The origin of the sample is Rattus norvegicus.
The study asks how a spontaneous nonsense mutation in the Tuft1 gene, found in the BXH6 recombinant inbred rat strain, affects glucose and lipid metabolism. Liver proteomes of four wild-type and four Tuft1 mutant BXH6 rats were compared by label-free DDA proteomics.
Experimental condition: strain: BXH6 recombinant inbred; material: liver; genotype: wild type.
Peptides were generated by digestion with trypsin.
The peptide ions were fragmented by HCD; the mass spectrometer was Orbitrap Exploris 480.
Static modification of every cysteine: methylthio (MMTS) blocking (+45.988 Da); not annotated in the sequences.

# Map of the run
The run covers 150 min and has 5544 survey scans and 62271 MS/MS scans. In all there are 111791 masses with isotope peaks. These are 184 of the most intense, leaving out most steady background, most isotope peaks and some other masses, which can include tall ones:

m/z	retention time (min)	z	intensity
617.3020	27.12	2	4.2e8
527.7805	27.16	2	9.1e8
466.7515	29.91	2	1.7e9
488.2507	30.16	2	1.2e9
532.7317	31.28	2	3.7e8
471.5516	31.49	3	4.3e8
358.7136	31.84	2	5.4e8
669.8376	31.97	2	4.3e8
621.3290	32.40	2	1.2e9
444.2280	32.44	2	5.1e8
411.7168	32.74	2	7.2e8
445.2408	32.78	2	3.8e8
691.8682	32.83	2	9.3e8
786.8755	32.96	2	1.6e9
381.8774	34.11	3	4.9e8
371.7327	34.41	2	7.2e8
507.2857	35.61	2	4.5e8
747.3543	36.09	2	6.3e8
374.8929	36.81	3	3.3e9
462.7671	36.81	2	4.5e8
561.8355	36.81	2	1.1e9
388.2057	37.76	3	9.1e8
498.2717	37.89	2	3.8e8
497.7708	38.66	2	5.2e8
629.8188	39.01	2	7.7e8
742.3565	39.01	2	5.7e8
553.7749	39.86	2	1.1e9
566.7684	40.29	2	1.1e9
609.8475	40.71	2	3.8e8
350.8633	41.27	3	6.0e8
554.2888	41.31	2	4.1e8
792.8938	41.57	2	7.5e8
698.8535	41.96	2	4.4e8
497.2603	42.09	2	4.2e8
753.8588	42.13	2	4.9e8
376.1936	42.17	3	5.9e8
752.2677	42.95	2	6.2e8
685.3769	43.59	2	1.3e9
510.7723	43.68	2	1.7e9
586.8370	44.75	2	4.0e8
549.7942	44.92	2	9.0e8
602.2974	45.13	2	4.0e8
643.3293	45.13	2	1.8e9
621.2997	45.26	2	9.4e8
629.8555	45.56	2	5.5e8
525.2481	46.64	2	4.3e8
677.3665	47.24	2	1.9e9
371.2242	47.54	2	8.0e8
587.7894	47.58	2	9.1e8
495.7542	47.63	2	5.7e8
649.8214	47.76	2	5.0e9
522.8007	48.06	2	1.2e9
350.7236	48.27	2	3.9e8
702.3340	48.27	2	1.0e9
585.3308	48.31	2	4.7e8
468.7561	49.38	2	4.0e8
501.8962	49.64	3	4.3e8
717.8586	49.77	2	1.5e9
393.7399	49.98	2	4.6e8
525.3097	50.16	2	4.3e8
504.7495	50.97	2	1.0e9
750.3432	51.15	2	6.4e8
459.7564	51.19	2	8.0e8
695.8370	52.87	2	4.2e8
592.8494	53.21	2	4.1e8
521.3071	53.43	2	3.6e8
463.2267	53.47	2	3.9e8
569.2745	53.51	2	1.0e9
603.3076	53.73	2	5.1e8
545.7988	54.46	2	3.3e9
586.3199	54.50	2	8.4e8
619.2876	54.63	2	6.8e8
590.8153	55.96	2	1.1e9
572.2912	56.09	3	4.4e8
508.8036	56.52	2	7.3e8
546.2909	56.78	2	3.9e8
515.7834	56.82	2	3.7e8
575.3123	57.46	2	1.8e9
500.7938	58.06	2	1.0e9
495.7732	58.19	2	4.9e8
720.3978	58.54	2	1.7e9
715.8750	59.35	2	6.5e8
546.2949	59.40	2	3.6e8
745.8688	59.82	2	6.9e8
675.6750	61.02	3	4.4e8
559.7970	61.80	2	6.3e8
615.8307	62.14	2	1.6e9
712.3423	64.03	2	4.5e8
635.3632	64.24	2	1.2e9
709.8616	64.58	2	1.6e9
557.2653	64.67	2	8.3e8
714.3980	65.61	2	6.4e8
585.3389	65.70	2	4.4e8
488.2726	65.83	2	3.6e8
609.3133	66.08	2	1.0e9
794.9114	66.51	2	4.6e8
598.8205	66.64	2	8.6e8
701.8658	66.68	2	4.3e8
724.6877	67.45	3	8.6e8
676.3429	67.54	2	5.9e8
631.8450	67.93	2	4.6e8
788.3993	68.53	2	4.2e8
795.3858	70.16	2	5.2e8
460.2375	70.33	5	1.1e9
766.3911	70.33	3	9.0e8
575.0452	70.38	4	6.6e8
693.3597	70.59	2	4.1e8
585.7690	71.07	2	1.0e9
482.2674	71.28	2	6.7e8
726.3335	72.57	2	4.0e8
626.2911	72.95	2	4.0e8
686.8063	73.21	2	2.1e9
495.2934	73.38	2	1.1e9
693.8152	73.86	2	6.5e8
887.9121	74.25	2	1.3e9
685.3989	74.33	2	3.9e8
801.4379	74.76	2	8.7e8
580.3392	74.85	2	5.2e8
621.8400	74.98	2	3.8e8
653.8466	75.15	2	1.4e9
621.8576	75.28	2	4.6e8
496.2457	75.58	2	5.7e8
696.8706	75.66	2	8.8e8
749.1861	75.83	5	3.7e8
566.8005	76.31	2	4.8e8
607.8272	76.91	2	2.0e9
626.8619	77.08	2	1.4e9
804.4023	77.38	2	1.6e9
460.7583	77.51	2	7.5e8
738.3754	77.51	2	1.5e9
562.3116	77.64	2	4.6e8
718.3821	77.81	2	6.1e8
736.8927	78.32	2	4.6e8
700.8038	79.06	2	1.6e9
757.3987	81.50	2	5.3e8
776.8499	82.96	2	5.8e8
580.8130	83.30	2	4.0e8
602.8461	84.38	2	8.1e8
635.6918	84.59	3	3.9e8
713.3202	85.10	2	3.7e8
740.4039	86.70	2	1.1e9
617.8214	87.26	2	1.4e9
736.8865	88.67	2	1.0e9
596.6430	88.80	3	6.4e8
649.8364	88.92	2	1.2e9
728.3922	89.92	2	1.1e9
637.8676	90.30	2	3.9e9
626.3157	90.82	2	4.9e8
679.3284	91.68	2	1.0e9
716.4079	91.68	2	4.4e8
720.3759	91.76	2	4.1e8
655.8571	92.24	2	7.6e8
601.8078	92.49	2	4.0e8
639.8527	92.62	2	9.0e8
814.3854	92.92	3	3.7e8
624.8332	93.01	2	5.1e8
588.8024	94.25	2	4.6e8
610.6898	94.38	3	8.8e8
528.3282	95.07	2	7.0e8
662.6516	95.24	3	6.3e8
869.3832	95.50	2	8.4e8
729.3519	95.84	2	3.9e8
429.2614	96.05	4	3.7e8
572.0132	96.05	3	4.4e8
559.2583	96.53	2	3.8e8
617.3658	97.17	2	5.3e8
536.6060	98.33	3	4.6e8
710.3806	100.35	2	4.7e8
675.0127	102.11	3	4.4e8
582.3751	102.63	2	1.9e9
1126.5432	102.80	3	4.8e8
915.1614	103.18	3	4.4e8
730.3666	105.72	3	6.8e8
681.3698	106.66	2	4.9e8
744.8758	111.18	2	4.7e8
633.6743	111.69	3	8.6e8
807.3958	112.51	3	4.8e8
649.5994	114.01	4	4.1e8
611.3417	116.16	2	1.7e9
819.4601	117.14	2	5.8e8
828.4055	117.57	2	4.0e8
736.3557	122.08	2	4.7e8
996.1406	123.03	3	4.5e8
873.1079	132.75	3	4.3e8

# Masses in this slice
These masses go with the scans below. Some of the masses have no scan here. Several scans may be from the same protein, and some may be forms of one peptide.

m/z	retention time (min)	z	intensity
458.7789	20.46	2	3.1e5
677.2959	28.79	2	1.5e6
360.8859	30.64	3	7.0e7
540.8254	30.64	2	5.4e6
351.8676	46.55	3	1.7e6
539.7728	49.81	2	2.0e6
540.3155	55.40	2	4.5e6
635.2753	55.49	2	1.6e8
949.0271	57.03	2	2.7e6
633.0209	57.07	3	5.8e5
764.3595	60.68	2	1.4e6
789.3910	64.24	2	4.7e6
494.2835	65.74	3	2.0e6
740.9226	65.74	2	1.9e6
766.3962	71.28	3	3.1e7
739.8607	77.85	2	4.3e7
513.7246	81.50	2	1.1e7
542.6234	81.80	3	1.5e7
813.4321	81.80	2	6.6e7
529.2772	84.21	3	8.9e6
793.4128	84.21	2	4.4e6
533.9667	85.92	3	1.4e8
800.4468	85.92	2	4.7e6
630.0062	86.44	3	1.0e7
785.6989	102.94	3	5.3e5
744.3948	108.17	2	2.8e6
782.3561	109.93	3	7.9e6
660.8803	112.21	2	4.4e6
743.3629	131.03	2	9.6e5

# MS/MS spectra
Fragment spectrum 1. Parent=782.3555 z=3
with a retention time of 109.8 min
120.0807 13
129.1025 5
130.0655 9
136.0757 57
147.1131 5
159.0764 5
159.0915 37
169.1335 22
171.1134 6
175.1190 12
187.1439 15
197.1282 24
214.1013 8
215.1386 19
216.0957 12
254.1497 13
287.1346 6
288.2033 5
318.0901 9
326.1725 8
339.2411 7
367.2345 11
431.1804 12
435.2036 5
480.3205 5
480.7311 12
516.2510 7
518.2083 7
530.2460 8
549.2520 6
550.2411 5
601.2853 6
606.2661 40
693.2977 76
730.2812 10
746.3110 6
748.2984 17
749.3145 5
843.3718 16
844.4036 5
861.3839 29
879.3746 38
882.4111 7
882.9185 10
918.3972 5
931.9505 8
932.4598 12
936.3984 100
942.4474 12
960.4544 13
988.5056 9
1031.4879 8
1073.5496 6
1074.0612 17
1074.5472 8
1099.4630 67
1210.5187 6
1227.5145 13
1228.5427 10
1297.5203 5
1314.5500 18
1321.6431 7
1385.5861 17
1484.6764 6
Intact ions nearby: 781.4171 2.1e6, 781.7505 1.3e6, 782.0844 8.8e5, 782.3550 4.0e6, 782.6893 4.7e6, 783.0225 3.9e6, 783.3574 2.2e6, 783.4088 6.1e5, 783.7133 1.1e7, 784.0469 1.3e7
First choice: LTESPCALVASQYGWSGNMER [99%]
Protein: Endoplasmin (Hsp90b1, Q66HD0)
Peak labels:
936.40,y8
693.30,y6
1099.46,y9
136.08,immonium Y
606.27,y5
879.37,y7
159.09,immonium W
861.38,b8
197.13,b2-H2O
215.14,b2
1314.55,y11
748.30,b7
1385.59,y12
843.37,b8-H2O
187.14,a2
960.45,b9
1227.51,y10
942.45,b9-H2O
932.46,a9
216.10,internal SQ
431.18,internal PCAL
175.12,y1
730.28,b7-H2O
326.17,b3-H2O
530.25,internal PCALV
1031.49,b10
287.13,y2-NH3
171.11,internal VA
601.29,internal PCALVA
918.40,y8-H2O
435.20,y3
159.08,internal AS
550.24,y9²⁺
1297.52,y11-NH3

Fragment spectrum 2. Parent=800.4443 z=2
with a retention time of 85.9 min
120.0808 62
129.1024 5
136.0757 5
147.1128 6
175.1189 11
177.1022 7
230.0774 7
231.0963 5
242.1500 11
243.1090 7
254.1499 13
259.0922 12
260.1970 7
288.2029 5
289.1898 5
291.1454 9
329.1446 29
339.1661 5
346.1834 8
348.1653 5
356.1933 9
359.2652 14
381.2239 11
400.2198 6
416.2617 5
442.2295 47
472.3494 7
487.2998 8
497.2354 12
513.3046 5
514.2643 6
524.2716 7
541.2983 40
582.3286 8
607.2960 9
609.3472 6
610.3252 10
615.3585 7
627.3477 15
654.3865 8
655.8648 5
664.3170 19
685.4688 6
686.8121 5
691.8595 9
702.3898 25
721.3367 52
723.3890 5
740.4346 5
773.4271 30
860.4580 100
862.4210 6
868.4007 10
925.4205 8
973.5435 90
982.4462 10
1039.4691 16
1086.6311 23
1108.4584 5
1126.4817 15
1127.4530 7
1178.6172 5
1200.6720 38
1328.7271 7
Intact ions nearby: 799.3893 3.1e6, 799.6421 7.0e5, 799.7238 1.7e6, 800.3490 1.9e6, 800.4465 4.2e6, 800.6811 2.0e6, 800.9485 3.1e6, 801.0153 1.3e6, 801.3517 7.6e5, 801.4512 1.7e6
First choice: ASLQNLLSASQAQLR [99%]
Protein: Fumarylacetoacetase (Fah, P25093)
Peak labels:
860.46,y8
973.54,y9
1200.67,y11
773.43,y7
702.39,y6
1086.63,y10
627.35,b6
254.15,b3-H2O
497.24,b5-NH3
242.15,internal LQ
175.12,y1
610.33,b6-NH3
356.19,internal LQN
487.30,y4
1328.73,y12
615.36,y5
243.11,internal QN
514.26,b5
400.22,b4
288.20,y2
655.86,y12-H2O²⁺
740.43,b7
416.26,y3
Likely co-fragmented peptide: GGGFGGGSSFGGGSGFSGGGFGGGGFGGGR/3 at m/z 800.35, with y4 346.18, y7 607.30, y8 664.32, y9 721.34, y12 982.45, y13 1039.47

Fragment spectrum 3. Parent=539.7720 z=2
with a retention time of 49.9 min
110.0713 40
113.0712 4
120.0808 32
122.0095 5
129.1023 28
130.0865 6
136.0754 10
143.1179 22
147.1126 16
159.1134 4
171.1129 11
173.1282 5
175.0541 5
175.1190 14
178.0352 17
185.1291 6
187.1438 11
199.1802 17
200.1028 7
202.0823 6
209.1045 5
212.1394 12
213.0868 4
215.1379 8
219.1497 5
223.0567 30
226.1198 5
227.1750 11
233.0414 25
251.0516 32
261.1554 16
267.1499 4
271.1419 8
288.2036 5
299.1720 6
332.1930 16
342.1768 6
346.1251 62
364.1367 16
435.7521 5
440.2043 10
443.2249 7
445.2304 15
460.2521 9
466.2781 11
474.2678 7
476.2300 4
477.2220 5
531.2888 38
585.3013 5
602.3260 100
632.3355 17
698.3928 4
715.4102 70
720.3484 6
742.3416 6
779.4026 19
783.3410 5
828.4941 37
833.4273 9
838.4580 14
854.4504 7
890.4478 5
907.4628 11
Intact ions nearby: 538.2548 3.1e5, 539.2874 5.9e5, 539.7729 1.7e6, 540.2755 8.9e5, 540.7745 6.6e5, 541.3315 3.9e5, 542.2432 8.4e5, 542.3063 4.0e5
First choice: CTLLAAQANK [99%]
Protein: Ankyrin repeat and FYVE domain containing 1 (Ankfy1, A0A8I5Y6Q8)
Peak labels:
602.33,y6
715.41,y7
346.13,b3-H2O
531.29,y5
828.49,y8
251.05,b2
223.06,a2
129.10,y1-H2O
233.04,b2-H2O
199.18,internal LL-CO
332.19,y3
147.11,y1
364.14,b3
261.16,y2
187.14,internal TL-CO
227.18,internal LL
460.25,y4
215.14,internal TL
271.14,internal AAQ
443.22,y4-NH3
200.10,internal AQ
185.13,internal LA
130.09,y1-NH3
342.18,internal AAQA
585.30,y6-NH3
477.22,b4
122.01,a1

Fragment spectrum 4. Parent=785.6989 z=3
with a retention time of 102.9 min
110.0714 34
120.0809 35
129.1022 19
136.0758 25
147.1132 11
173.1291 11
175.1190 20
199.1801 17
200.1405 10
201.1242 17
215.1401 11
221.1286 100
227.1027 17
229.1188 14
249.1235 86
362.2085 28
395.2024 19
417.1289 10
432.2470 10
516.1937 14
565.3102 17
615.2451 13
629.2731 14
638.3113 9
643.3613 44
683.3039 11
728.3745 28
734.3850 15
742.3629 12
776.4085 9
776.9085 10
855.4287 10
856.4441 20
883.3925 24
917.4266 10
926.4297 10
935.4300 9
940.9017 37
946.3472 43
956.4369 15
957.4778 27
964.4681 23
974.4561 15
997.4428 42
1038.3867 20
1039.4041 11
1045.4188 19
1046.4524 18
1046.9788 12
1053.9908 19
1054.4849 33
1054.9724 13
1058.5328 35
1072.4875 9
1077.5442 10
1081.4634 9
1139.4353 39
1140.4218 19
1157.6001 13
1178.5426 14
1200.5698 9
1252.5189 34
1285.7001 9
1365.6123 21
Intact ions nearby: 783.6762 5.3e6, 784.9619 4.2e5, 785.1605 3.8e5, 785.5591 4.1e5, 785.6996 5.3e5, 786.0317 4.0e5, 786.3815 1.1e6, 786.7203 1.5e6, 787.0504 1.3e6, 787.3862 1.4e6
First choice: TFLLDGDEVIITGHCQGDGYR [99%]
Protein: Fumarylacetoacetase (Fah, P25093)
Peak labels:
221.13,a2
249.12,b2
997.44,y18²⁺
1139.44,y10
940.90,y17²⁺
120.08,immonium F
1252.52,y11
110.07,immonium H
1054.48,y19²⁺+i
362.21,b3
136.08,immonium Y
883.39,y16²⁺
1365.61,y12
1038.39,y9
175.12,y1
1053.99,y19²⁺
395.20,y3
201.12,internal LD-CO
229.12,internal LD
683.30,y12²⁺
215.14,internal IT
417.13,internal DGDE

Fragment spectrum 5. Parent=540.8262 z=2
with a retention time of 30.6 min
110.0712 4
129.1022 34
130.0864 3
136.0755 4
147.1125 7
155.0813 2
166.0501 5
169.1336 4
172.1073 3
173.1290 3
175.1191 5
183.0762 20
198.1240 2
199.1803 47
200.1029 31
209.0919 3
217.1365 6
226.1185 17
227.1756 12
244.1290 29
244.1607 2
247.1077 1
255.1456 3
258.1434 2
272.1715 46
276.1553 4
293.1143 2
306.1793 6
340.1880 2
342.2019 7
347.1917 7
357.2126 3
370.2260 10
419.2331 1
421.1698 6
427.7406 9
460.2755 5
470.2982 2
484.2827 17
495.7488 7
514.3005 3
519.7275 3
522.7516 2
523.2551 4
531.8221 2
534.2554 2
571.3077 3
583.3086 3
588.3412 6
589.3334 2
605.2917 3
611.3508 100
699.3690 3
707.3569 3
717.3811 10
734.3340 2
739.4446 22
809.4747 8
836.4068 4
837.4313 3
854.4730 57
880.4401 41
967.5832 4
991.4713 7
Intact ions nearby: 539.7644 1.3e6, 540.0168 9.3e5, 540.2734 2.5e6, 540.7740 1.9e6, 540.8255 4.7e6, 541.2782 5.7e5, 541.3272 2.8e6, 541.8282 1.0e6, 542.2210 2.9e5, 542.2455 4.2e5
First choice: IIDKPIEPR [99%]
Protein: Peroxisomal bifunctional enzyme (Ehhadh, P07896)
Peak labels:
611.35,y5
854.47,y7
199.18,a2
272.17,y2
244.13,internal DK
739.44,y6
484.28,y8²⁺
227.18,b2
370.23,y6²⁺
427.74,y7²⁺
809.47,b7
342.20,b3
306.18,y5²⁺
175.12,y1
514.30,y4
357.21,internal IDK
255.15,y2-NH3
340.19,internal PIE
470.30,b4
531.82,precursor-H2O²⁺

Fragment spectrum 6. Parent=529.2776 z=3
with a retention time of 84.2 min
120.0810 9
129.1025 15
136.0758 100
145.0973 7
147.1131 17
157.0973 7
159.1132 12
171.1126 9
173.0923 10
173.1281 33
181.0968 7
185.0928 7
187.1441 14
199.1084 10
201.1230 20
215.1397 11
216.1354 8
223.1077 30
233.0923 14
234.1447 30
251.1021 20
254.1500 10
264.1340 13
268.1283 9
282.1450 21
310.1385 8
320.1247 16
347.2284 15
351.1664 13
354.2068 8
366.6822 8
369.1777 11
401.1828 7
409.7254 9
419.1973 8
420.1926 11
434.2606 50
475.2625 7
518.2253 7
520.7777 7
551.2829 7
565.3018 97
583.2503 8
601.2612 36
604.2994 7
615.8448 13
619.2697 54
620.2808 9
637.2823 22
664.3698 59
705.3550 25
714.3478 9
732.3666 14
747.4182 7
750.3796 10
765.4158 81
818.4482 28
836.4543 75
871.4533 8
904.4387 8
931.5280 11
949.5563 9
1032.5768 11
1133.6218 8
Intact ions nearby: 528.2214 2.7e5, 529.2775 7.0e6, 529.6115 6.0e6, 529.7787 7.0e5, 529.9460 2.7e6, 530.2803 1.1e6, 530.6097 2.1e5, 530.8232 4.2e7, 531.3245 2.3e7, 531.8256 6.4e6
First choice: YSSPTTIATVMSLSK [99%]
Protein: Peroxisomal bifunctional enzyme (Ehhadh, P07896)
Peak labels:
136.08,immonium Y
565.30,y5
765.42,y7
836.45,y8
664.37,y6
619.27,b6-H2O
434.26,y4
173.13,internal TV-CO
234.14,y2
223.11,a2
818.45,y8-H2O
637.28,b6
251.10,b2
201.12,internal TV
147.11,y1
320.12,b3-H2O
129.10,y1-H2O
347.23,y3
187.14,internal TI-CO
233.09,b2-H2O
615.84,y12-H2O²⁺
215.14,internal TI
931.53,y9-H2O
1032.58,y10-H2O
173.09,internal AT
199.11,internal PT
409.73,y8-H2O²⁺
171.11,internal PT-CO
1133.62,y11-H2O
216.14,y2-H2O
419.20,internal TVMS
904.44,b9-H2O
310.14,a3
181.10,internal PT-H2O
518.23,b5-H2O
145.10,internal AT-CO
185.09,internal SP
157.10,internal SP-CO

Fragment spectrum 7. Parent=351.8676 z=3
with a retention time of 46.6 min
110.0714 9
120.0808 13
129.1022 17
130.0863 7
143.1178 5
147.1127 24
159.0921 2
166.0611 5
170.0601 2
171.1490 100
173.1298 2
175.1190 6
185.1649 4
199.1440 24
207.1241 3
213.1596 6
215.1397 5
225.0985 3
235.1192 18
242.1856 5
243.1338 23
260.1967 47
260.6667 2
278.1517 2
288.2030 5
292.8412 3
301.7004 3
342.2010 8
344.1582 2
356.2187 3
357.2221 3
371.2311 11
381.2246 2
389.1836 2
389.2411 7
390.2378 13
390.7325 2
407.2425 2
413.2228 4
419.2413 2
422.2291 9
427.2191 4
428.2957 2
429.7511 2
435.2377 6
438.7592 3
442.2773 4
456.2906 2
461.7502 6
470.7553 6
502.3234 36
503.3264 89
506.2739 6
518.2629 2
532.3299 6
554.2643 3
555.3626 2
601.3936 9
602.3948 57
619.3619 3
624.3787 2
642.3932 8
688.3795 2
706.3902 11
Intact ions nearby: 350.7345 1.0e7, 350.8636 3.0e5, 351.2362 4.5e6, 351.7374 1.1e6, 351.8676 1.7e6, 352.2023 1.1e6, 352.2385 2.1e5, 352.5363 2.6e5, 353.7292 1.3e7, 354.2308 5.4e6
First choice: LPHSLAM[+15.9949]IR [90%]
Protein: Peroxisomal bifunctional enzyme (Ehhadh, P07896)
Peak labels:
706.39,y6
422.23,y7²⁺
110.07,immonium H
642.39,y6-CH4SO
175.12,y1
506.27,y4
461.75,y8-H2O²⁺
435.24,b4
470.76,y8²⁺
288.20,y2
442.28,y4-CH4SO
413.22,y7-H2O²⁺
438.76,y8-CH4SO²⁺
619.36,b6
688.38,y6-H2O
555.36,y5-CH4SO
407.24,a4

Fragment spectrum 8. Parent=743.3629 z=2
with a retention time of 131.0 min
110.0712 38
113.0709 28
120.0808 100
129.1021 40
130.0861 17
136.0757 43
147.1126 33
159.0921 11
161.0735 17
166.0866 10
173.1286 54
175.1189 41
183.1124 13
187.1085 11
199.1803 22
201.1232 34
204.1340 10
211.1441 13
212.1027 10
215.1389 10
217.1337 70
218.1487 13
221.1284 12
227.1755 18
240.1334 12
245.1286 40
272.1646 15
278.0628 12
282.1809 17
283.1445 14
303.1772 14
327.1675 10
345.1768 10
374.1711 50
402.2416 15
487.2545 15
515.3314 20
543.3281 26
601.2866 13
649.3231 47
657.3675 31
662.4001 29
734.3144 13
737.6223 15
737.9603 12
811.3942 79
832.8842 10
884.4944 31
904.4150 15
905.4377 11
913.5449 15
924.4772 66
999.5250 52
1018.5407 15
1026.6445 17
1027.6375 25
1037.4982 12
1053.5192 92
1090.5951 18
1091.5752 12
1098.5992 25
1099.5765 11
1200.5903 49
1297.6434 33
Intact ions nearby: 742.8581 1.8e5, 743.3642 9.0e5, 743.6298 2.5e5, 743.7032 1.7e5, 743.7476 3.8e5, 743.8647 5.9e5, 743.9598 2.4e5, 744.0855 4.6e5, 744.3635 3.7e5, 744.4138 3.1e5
First choice: GMPFELCFLVQR [99%]
Protein: Galectin-9 (Lgals9, P97840)
Peak labels:
120.08,immonium F
1053.52,y8
811.39,y6
924.48,y7
374.17,internal PFE
1200.59,y9
649.32,y10²⁺
175.12,y1
1297.64,y10
662.40,y5
515.33,y4
161.07,a2
487.25,internal PFEL
402.24,y3
303.18,y2

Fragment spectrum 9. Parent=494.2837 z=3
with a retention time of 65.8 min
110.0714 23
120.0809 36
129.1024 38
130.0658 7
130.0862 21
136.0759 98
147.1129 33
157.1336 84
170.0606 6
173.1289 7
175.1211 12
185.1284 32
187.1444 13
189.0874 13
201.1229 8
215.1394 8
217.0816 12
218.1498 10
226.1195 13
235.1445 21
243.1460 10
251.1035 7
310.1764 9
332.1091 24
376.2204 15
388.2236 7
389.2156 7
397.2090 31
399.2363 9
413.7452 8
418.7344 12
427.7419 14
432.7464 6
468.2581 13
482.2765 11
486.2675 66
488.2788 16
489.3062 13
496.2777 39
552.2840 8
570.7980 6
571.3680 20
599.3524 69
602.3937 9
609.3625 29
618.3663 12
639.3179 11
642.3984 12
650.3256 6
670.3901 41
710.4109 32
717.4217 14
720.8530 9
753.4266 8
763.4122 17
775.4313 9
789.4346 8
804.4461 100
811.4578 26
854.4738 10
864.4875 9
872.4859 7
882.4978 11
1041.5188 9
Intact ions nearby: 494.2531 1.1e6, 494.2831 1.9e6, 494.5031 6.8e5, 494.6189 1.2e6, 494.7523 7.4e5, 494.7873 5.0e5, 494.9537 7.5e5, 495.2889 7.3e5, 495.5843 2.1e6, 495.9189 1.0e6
First choice: RLESIATTLVSYK [99%]
Protein: Ankyrin repeat and FYVE domain containing 1 (Ankfy1, A0A8I5Y6Q8)
Peak labels:
136.08,immonium Y
157.13,internal IA-CO
599.35,b5
486.27,b4
670.39,b6
496.28,y4
129.10,y1-H2O
147.11,y1
710.41,y6
185.13,internal IA
397.21,y3
609.36,y5
811.46,y7
130.09,y1-NH3
488.28,precursor-H2O³⁺
427.74,b8-H2O²⁺
468.26,b4-H2O
189.09,internal ES-CO
187.14,internal TL-CO
217.08,internal ES
642.40,a6
882.50,y8
854.47,b8-H2O
864.49,y8-H2O
310.18,y2
399.24,b3
215.14,internal TL
753.43,b7-H2O
201.12,internal SI
173.13,internal SI-CO
872.49,b8
251.10,internal SY
432.75,y8-H2O²⁺

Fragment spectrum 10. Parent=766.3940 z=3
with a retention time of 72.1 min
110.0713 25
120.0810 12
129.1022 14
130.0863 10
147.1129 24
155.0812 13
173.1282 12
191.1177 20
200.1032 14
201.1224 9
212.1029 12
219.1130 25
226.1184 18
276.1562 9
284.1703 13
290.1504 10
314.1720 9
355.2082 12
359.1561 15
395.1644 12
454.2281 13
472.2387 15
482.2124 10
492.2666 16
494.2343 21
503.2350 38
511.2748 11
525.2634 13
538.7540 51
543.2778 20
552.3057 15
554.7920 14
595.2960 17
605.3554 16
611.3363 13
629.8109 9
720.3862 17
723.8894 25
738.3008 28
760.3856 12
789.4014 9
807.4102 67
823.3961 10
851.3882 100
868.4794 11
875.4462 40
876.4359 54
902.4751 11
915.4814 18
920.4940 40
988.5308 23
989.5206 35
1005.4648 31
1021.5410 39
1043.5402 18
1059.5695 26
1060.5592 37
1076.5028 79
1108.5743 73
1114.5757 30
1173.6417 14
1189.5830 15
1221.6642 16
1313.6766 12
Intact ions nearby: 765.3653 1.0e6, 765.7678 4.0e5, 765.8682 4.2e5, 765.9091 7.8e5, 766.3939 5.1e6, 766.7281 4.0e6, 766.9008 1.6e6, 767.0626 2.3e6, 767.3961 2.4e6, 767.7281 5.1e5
First choice: AADHVEDLPGALSTLSDLHAHK [99%]
Protein: Hemoglobin subunit alpha-1/2 (Hba1, P01946) (or a close relative)
Peak labels:
851.39,b8
1076.50,b11
1108.57,y10
807.41,y7
538.75,b11²⁺
920.49,y8
1021.54,y9
503.24,b10²⁺
1005.46,b10
738.30,b7
110.07,immonium H
723.89,y14²⁺
147.11,y1
494.23,b5
226.12,internal PGA
595.30,b12²⁺
720.39,y6
1221.66,y11
492.27,y4
605.36,y5
1189.58,b12
554.79,y10²⁺
129.10,y1-H2O
155.08,internal PG
284.17,y2
611.34,y11²⁺
173.13,internal LS-CO
395.16,b4
355.21,y3
760.39,precursor-H2O³⁺
511.27,y9²⁺
902.48,y17²⁺
823.40,a8
130.09,y1-NH3
789.40,b16²⁺
629.81,b13-H2O²⁺
201.12,internal LS

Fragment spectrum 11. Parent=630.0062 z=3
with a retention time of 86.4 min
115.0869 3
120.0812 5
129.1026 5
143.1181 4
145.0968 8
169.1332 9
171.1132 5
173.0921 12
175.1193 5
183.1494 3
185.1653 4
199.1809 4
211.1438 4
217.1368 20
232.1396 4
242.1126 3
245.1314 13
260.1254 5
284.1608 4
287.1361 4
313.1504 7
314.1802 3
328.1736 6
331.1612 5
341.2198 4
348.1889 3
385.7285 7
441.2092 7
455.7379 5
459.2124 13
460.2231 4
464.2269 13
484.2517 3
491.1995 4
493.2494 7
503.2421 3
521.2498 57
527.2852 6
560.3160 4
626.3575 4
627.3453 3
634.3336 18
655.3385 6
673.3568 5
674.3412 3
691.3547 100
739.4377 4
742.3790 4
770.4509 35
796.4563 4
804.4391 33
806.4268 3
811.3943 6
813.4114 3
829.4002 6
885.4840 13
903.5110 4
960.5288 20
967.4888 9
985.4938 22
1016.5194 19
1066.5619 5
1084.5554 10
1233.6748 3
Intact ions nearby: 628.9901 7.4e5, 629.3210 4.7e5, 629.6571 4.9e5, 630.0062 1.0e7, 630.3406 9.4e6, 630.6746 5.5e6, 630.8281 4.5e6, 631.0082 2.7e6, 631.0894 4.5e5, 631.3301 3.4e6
First choice: TASAQPVSSVGVLGLGTMGR [99%]
Protein: Peroxisomal bifunctional enzyme (Ehhadh, P07896)
Peak labels:
691.35,y7
521.25,y5
804.44,y8
985.49,b11
960.53,y10
634.33,y6
459.21,b5
885.48,y9-H2O
464.23,y4
173.09,b2
1084.56,b12
967.49,b11-H2O
145.10,a2
441.21,b5-H2O
313.15,b4-H2O
655.34,b7
527.29,internal PVSSVG
829.40,b9
811.39,b9-H2O
1066.56,b12-H2O
331.16,b4
673.36,y7-H2O
171.11,internal LG
175.12,y1
260.13,b3
341.22,internal LGLG
143.12,internal LG-CO
903.51,y9
287.14,internal SAQ
742.38,b8
284.16,internal PVS
232.14,y2
674.34,y7-NH3
503.24,y5-H2O
806.43,y17-NH3²⁺
1233.67,y13
242.11,b3-H2O
627.35,a7

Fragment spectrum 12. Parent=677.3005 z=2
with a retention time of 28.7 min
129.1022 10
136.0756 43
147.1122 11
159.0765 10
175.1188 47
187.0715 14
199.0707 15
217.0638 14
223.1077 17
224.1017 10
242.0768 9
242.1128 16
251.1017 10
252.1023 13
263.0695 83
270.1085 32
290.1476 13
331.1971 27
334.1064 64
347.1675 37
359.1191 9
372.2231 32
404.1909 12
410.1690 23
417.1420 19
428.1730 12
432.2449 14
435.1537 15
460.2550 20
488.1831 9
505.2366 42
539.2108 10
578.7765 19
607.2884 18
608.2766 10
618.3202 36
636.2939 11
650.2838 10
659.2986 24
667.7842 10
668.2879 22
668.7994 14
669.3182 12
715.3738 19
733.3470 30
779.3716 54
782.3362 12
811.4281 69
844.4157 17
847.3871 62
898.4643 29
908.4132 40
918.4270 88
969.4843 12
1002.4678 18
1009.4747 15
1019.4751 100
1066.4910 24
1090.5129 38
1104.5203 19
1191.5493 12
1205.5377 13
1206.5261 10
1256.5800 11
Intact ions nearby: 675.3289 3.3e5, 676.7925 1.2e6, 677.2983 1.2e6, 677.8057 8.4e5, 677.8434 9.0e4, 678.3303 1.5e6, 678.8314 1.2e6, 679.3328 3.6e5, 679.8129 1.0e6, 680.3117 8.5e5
First choice: EGTGTETAM[+15.9949]IGDR [99%]
Protein: Peptidyl-prolyl cis-trans isomerase FKBP4 (Fkbp4, Q9QVC8)
Peak labels:
779.37,y7
175.12,y1
505.24,y9²⁺
908.41,y8
347.17,y3
270.11,b3-H2O
1066.49,y10
668.29,precursor-H2O²⁺
460.26,y4
715.37,y7-CH4SO
607.29,y5
844.42,y8-CH4SO
1009.47,y9
668.80,precursor-NH3²⁺
187.07,b2
290.15,y2
428.17,b5-H2O
1206.53,y12-H2O
159.08,a2
Likely co-fragmented peptide: M[+15.9949]DATANDITNDR/2 at m/z 676.79, with b2 263.07, b3 334.11, y3 404.19, b4 435.15, y5 618.32, y6 733.35, y7 847.39, y8 918.43, y9 1019.48, y10 1090.51, y11 1205.54

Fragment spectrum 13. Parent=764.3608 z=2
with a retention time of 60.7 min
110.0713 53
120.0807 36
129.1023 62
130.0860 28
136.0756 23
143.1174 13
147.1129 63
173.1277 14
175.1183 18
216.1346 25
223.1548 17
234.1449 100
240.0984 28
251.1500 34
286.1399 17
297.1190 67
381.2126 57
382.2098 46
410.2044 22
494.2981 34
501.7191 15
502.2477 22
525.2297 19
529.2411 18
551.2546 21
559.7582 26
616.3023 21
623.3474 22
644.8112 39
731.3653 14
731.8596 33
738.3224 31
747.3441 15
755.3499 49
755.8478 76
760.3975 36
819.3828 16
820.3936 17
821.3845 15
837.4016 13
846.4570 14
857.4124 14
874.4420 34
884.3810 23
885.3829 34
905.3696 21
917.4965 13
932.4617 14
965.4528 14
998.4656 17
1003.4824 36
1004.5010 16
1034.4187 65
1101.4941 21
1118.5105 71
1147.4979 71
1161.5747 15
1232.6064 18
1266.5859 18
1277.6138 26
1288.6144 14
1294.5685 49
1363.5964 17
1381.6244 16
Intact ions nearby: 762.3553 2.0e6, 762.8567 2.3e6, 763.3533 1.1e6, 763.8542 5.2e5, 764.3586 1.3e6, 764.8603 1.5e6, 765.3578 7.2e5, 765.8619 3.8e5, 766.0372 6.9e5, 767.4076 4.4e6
First choice: [-17.0265]-QQGLDENHELFSK [99%]
Protein: a variant or close relative of Gamma-adducin (Add3, Q62847)
Peak labels:
234.14,y2
755.85,precursor-NH3²⁺
1118.51,y9
1147.50,b10
297.12,b3
1034.42,b9
147.11,y1
129.10,y1-H2O
381.21,y3
110.07,immonium H
1294.57,b11
755.35,precursor-H2O²⁺
382.21,a4
644.81,y11²⁺
120.08,immonium F
760.40,y6
1003.48,y8
874.44,y7
494.30,y4
240.10,b2
130.09,y1-NH3
559.76,y9²⁺
216.13,y2-H2O
502.25,y8²⁺
410.20,b4
1101.49,y9-NH3
616.30,y10²⁺
905.37,b8
525.23,b5
1363.60,b12-H2O
286.14,internal GLD
1288.61,y11
857.41,y7-NH3

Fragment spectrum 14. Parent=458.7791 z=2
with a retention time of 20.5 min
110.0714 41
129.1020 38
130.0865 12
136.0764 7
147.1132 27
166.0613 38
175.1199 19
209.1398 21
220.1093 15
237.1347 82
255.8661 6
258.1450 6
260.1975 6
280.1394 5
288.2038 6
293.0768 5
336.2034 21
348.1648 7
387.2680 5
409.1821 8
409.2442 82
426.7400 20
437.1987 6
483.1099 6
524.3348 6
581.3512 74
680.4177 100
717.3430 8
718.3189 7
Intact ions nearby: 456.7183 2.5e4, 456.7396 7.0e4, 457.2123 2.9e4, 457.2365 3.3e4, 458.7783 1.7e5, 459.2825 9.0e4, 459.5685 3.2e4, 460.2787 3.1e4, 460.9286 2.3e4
First choice: VHVGHVIR [99%]
Protein: Solute carrier family 4 member 1 adaptor protein (Slc4a1ap, A0A8I6A1K0)
Peak labels:
680.42,y6
237.13,b2
409.24,y7²⁺
581.35,y5
110.07,immonium H
209.14,a2
336.20,b3
175.12,y1
524.33,y4
288.20,y2
387.27,y3

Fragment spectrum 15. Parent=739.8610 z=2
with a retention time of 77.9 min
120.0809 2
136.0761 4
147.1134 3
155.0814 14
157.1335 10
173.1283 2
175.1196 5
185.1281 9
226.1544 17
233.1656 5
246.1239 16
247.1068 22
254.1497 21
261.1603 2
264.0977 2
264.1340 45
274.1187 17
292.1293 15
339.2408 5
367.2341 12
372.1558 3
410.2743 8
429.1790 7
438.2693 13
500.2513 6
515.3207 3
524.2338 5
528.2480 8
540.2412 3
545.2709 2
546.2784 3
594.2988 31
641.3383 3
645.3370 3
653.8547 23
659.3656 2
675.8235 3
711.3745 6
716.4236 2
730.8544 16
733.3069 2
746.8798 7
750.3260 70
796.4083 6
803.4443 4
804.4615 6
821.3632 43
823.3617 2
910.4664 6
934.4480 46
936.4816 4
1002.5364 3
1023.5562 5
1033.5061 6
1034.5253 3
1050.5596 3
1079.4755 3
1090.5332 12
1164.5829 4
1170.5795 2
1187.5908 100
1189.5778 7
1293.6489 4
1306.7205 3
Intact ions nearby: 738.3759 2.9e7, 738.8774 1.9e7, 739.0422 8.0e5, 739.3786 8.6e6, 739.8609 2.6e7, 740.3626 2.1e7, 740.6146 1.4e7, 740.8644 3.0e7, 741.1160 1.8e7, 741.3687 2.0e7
First choice: QYPGVLAPETCVR [99%]
Protein: Peroxisomal bifunctional enzyme (Ehhadh, P07896)
Peak labels:
1187.59,y11
750.33,y6
934.45,y8
264.13,a2
821.36,y7
594.30,y11²⁺
254.15,internal PGV
274.12,b2-H2O
730.85,precursor-H2O²⁺
292.13,b2
155.08,internal PG
438.27,internal PGVLA
1090.53,y10
367.23,internal PGVL
157.13,internal LA-CO
185.13,internal LA
528.25,b5-NH3
429.18,b4-NH3
1033.51,y9
711.37,b7-H2O
175.12,y1
524.23,y4
136.08,immonium Y
675.82,y12²⁺
372.16,b3-NH3
545.27,b5
733.31,y6-NH3

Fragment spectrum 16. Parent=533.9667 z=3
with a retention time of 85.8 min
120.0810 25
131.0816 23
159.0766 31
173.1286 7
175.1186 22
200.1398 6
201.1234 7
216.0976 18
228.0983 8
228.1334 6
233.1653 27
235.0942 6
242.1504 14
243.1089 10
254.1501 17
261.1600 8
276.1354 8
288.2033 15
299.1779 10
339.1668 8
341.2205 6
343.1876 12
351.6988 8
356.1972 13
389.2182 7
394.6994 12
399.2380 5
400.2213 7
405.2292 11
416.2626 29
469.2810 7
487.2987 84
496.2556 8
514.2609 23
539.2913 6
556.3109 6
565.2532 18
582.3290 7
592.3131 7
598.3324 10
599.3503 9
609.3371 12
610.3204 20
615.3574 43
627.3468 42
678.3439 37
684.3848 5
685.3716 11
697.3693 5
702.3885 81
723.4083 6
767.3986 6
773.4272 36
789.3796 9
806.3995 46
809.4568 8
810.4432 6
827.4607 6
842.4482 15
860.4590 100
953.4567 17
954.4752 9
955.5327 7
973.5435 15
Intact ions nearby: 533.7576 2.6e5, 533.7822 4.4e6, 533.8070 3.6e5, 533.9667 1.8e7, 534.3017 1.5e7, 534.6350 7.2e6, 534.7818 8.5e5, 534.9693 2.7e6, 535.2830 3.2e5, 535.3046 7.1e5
Same neutral mass as scan 2, in a different charge state and at about the same time. Shared peaks include scan 2's y2, y3, y4, y5, y6, y7, y8 and y9.
First choice: ASLQNLLSASQAQLR [99%]
Protein: Fumarylacetoacetase (Fah, P25093)
Peak labels:
860.46,y8
487.30,y4
702.39,y6
615.36,y5
627.35,b6
773.43,y7
159.08,b2
416.26,y3
131.08,a2
514.26,b5
175.12,y1
610.32,b6-NH3
216.10,internal SQ
254.15,b3-H2O
842.45,y8-H2O
973.54,y9
288.20,y2
242.15,internal LQ
343.19,y6-NH3²⁺
609.34,b6-H2O
243.11,internal QN
598.33,y5-NH3
599.35,a6
351.70,y6²⁺
496.26,b5-H2O
809.46,b8-H2O
955.53,y9-H2O
400.22,b4
173.13,internal SL-CO
469.28,internal LQNL
201.12,internal SL
200.14,internal NL-CO
810.44,b8-NH3
341.22,internal NLL
228.13,internal NL
723.41,b7-NH3
827.46,b8
684.38,y6-H2O
399.24,y3-NH3

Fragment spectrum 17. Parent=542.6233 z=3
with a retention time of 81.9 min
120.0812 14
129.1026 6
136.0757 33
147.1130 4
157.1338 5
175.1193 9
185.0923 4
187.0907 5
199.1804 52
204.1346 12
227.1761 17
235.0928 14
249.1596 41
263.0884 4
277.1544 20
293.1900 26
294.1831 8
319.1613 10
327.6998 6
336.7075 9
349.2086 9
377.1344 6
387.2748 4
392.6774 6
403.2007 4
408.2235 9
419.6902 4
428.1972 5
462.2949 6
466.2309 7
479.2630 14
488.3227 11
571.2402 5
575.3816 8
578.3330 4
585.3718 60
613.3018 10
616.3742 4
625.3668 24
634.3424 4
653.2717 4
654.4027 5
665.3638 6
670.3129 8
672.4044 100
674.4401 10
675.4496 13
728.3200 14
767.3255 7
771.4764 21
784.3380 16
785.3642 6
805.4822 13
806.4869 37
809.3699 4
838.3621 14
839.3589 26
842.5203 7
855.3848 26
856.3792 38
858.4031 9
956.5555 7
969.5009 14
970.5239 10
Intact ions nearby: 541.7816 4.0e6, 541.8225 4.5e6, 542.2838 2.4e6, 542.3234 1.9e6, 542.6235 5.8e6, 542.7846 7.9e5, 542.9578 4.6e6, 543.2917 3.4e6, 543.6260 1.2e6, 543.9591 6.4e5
First choice: LCNPPVNAVSPTVIR [99%]
Protein: Peroxisomal bifunctional enzyme (Ehhadh, P07896)
Peak labels:
672.40,y6
585.37,y5
293.19,y5²⁺
855.38,b8
625.37,y12²⁺
771.48,y7
784.34,b7
479.26,internal PPVNA
838.36,b8-NH3
235.09,a2
488.32,y4
336.71,y6²⁺
175.12,y1
408.22,internal NPPV
670.31,b6
294.18,internal PPV
767.33,b7-NH3
956.56,y9
842.52,y8
377.13,b3
327.70,y6-H2O²⁺
654.40,y6-H2O
571.24,b5
263.09,b2
185.09,internal SP
387.27,y3
653.27,b6-NH3
578.33,internal PPVNAV

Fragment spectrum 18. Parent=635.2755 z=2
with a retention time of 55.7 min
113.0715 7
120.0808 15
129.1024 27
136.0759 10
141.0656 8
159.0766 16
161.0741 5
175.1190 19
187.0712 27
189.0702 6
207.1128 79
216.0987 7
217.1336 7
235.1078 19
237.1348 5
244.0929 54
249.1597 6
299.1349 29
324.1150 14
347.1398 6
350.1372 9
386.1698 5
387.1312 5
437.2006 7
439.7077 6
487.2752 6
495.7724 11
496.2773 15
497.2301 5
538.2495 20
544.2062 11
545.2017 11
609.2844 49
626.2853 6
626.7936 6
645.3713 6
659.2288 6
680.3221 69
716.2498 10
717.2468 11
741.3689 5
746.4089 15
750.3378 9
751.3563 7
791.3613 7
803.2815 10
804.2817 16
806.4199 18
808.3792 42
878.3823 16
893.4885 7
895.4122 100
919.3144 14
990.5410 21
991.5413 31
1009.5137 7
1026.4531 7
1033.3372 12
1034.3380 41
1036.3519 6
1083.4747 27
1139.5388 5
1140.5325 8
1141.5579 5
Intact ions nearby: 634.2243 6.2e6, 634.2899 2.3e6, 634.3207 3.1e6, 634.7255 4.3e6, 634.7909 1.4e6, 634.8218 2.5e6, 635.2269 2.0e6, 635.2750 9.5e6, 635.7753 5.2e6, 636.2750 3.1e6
First choice: GEGMSQAATICR [99%]
Protein: Fumarylacetoacetase (Fah, P25093)
Peak labels:
895.41,y8
680.32,y6
244.09,b3
609.28,y5
808.38,y7
1083.47,y10
187.07,b2
538.25,y4
175.12,y1
159.08,a2
878.38,y8-NH3
324.12,y2
791.36,y7-NH3
437.20,y3
1026.45,y9
216.10,a3
189.07,internal GM
347.14,internal MSQ
161.07,internal GM-CO
Likely co-fragmented peptide: KCPFTGNVSIR/2 at m/z 634.32, with y6 645.37, y8 893.49, y9 990.54, y10 1139.54

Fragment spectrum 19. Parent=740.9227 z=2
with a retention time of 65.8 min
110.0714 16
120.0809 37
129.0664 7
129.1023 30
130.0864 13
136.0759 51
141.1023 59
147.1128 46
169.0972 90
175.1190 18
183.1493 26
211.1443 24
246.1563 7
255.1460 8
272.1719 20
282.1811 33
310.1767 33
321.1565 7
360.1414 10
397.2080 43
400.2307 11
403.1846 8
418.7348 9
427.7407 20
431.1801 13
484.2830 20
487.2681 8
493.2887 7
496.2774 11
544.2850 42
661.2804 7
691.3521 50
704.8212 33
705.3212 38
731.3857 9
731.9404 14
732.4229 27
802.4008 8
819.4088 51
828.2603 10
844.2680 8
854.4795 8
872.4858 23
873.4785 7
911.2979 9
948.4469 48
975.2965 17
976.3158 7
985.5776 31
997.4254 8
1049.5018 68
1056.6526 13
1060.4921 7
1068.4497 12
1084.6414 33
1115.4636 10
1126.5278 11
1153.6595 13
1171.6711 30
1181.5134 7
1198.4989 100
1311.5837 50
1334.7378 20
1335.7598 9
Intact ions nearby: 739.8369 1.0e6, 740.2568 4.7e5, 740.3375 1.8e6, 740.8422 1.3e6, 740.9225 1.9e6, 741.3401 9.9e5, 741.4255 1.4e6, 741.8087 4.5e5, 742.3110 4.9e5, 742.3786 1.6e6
The same neutral mass as scan 9, in a different charge state and at about the same time. The peaks in common include that scan's b8, y1, y2, y3 and y4.
First choice: RLESIATTLVSYK [90%]
Protein: Ankyrin repeat and FYVE domain containing 1 (Ankfy1, A0A8I5Y6Q8)
Peak labels:
136.08,immonium Y
147.11,y1
397.21,y3
1084.64,b10
310.18,y2
985.58,b9
1171.67,b11
129.10,y1-H2O
872.49,b8
484.28,b9-H2O²⁺
1334.74,b12
427.74,b8-H2O²⁺
130.09,y1-NH3
1153.66,b11-H2O
496.28,y4
854.48,b8-H2O
493.29,b9²⁺

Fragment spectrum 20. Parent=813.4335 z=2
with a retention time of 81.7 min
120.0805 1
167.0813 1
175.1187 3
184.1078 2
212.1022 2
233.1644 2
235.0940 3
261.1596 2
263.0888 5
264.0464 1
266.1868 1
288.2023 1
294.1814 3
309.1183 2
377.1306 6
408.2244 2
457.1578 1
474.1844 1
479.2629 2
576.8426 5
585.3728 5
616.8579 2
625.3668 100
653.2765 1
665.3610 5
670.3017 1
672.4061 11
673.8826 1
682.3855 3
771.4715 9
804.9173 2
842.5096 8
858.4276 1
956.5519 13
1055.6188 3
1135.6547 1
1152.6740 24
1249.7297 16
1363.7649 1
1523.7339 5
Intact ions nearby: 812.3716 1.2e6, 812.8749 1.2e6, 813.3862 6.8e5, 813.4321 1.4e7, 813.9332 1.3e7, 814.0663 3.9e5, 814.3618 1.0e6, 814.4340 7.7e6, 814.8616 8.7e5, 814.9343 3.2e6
Same neutral mass as scan 17, at another charge and at about the same time. The peaks in common include scan 17's b6, y1, y5, y6, y7, y8, y9 and y12²⁺.
First choice: LCNPPVNAVSPTVIR [99%]
Protein: Peroxisomal bifunctional enzyme (Ehhadh, P07896)
Peak labels:
625.37,y12²⁺
1152.67,y11
1249.73,y12
956.55,y9
672.41,y6
771.47,y7
842.51,y8
377.13,b3
585.37,y5
263.09,b2
576.84,y11²⁺
235.09,a2
294.18,internal PPV
682.39,y13²⁺
1055.62,y10
175.12,y1
408.22,internal NPPV
184.11,internal NP-CO
616.86,y12-NH3²⁺
212.10,internal NP
479.26,internal PPVNA
804.92,precursor-NH3²⁺
264.05,internal CN
1363.76,y13
474.18,b4
673.88,y13-NH3²⁺
670.30,b6
288.20,y2
457.16,b4-NH3
653.28,b6-NH3
1135.65,y11-NH3

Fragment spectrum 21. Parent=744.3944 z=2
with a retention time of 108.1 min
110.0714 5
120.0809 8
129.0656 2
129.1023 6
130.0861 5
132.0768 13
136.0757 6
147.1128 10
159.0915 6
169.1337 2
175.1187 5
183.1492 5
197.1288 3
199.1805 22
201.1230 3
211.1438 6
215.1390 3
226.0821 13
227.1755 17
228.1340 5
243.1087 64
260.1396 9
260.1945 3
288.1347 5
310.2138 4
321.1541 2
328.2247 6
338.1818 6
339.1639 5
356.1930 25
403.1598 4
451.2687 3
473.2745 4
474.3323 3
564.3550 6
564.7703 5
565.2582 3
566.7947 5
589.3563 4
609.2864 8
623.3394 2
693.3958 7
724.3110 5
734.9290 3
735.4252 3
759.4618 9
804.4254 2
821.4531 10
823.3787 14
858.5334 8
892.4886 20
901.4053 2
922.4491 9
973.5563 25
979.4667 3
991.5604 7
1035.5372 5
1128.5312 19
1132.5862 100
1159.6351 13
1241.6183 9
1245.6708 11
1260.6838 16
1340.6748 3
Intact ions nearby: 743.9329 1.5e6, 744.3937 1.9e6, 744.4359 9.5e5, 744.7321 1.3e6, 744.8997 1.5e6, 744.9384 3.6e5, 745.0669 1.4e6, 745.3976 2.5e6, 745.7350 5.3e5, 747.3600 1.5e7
First choice: NQLPLVVDAICTR [99%]
Protein: Ankyrin repeat and FYVE domain containing 1 (Ankfy1, A0A8I5Y6Q8)
Peak labels:
1132.59,y10
243.11,b2
356.19,b3
823.38,y7
226.08,b2-NH3
1245.67,y11
922.45,y8
609.29,y5
211.14,internal LP
338.18,b3-H2O
724.31,y6
566.79,y10²⁺
183.15,internal LP-CO
175.12,y1
1035.54,y9
339.16,b3-NH3
310.21,internal PLV
623.34,y11²⁺

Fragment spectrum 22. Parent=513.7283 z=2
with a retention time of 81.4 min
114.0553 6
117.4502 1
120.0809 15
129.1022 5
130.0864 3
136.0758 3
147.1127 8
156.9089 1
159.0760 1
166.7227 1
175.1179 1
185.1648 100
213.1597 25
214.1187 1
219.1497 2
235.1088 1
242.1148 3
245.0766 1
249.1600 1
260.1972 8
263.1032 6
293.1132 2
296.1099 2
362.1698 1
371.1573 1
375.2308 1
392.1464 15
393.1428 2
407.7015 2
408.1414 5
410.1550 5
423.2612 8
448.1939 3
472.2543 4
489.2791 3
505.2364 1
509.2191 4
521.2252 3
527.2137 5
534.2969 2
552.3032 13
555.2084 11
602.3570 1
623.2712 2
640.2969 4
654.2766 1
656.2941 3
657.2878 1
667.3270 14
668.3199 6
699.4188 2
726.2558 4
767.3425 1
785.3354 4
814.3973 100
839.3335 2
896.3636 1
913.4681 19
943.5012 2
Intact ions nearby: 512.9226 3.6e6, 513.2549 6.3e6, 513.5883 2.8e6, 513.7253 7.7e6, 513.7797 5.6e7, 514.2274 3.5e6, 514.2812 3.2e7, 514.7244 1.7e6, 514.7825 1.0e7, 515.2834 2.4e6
First choice: [+42.0106]-AQEFVNCK [90%]
Protein: Glutaredoxin-1 (Glrx, Q9ESH6)
Peak labels:
120.08,immonium F
392.15,y3-H2O
147.11,y1
114.06,b1
129.10,y1-H2O
410.16,y3
509.22,y4
785.34,y6
656.29,y5
448.19,y7-H2O²⁺
242.11,b2
130.09,y1-NH3
296.11,y2
896.36,y7-NH3
214.12,a2
371.16,b3

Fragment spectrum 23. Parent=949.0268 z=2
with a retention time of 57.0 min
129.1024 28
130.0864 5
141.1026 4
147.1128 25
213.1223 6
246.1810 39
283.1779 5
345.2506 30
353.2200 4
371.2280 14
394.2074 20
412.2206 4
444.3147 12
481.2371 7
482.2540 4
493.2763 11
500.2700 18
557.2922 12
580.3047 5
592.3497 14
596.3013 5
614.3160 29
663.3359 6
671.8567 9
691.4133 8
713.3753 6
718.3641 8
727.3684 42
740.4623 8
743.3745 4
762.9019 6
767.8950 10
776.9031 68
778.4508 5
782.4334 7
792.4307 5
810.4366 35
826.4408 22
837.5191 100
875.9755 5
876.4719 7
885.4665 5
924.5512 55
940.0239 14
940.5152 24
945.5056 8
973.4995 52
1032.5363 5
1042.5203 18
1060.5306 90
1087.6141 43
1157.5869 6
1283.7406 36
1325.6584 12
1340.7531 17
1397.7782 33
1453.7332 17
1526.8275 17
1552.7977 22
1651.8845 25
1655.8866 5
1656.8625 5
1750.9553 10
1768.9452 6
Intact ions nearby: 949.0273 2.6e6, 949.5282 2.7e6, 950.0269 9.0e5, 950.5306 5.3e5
First choice: KLEEGGPVYSPPAQVVVK [99%]
Protein: Mitochondrial proton/calcium exchanger protein (Letm1, Q5XIN6)
Peak labels:
837.52,y8
1060.53,b10
776.90,b15²⁺
924.55,y9
973.50,b9
1087.61,y10
727.37,b14²⁺
246.18,y2
1283.74,y12
810.44,b8
1397.78,y14
345.25,y3
614.32,b6
129.10,y1-H2O
1651.88,b16
147.11,y1
940.52,precursor-NH3²⁺
1552.80,b15
826.44,b16²⁺
394.21,internal PPAQ
500.27,b4
1042.52,b10-H2O
1340.75,y13
1526.83,y15
1453.73,b14
371.23,b3
592.35,internal PPAQVV
940.02,precursor-H2O²⁺
444.31,y4
557.29,b5
1325.66,b13
493.28,internal PPAQV
1750.96,b17
767.90,b15-H2O²⁺
945.51,a9
718.36,b14-H2O²⁺
740.46,y7
876.47,y17-NH3²⁺
1157.59,b11
1768.95,y17
663.34,b13²⁺
596.30,b6-H2O
1032.54,a10
792.43,b8-H2O
1655.89,y16
130.09,y1-NH3
875.98,b17²⁺
482.25,b4-H2O
353.22,b3-H2O

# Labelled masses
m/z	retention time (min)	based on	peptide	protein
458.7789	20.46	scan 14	VHVGHVIR	Slc4a1ap
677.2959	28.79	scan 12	EGTGTETAM[+15.9949]IGDR	Fkbp4
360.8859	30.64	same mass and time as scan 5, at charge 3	IIDKPIEPR	Ehhadh
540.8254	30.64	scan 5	IIDKPIEPR	Ehhadh
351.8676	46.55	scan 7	LPHSLAM[+15.9949]IR	Ehhadh
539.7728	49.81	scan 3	CTLLAAQANK	Ankfy1
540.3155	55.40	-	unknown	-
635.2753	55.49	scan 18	GEGMSQAATICR	Fah
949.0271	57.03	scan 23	KLEEGGPVYSPPAQVVVK	Letm1
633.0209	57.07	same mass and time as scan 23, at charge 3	KLEEGGPVYSPPAQVVVK	Letm1
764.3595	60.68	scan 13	[-17.0265]-QQGLDENHELFSK	a variant or close relative of Add3
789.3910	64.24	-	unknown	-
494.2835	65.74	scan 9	RLESIATTLVSYK	Ankfy1
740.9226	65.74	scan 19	RLESIATTLVSYK	Ankfy1
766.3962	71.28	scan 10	AADHVEDLPGALSTLSDLHAHK	Hba1 (or a close relative)
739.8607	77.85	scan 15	QYPGVLAPETCVR	Ehhadh
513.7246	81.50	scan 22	[+42.0106]-AQEFVNCK	Glrx
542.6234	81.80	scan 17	LCNPPVNAVSPTVIR	Ehhadh
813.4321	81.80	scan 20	LCNPPVNAVSPTVIR	Ehhadh
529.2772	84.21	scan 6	YSSPTTIATVMSLSK	Ehhadh
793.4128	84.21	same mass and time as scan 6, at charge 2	YSSPTTIATVMSLSK	Ehhadh
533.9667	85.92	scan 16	ASLQNLLSASQAQLR	Fah
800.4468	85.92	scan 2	ASLQNLLSASQAQLR	Fah
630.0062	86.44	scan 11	TASAQPVSSVGVLGLGTMGR	Ehhadh
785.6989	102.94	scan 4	TFLLDGDEVIITGHCQGDGYR	Fah
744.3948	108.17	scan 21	NQLPLVVDAICTR	Ankfy1
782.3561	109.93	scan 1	LTESPCALVASQYGWSGNMER	Hsp90b1
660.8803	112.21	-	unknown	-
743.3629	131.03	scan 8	GMPFELCFLVQR	Lgals9

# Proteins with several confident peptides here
- Scans 2, 4, 16 and 18: 3 peptides of Fumarylacetoacetase (Fah, P25093). These scans cover residues 83-97, 305-316 and 382-402 of its 419 residues.
- Scans 3, 9, 19 and 21: 3 peptides of Ankyrin repeat and FYVE domain containing 1 (Ankfy1, A0A8I5Y6Q8). These scans cover residues 44-53, 277-289 and 675-687 of its 1179 residues.
- Scans 5, 6, 7, 11, 15, 17 and 20: 6 peptides of Peroxisomal bifunctional enzyme (Ehhadh, P07896). These scans cover residues 7-30, 187-195, 222-234, 290-309 and 449-463 of its 722 residues.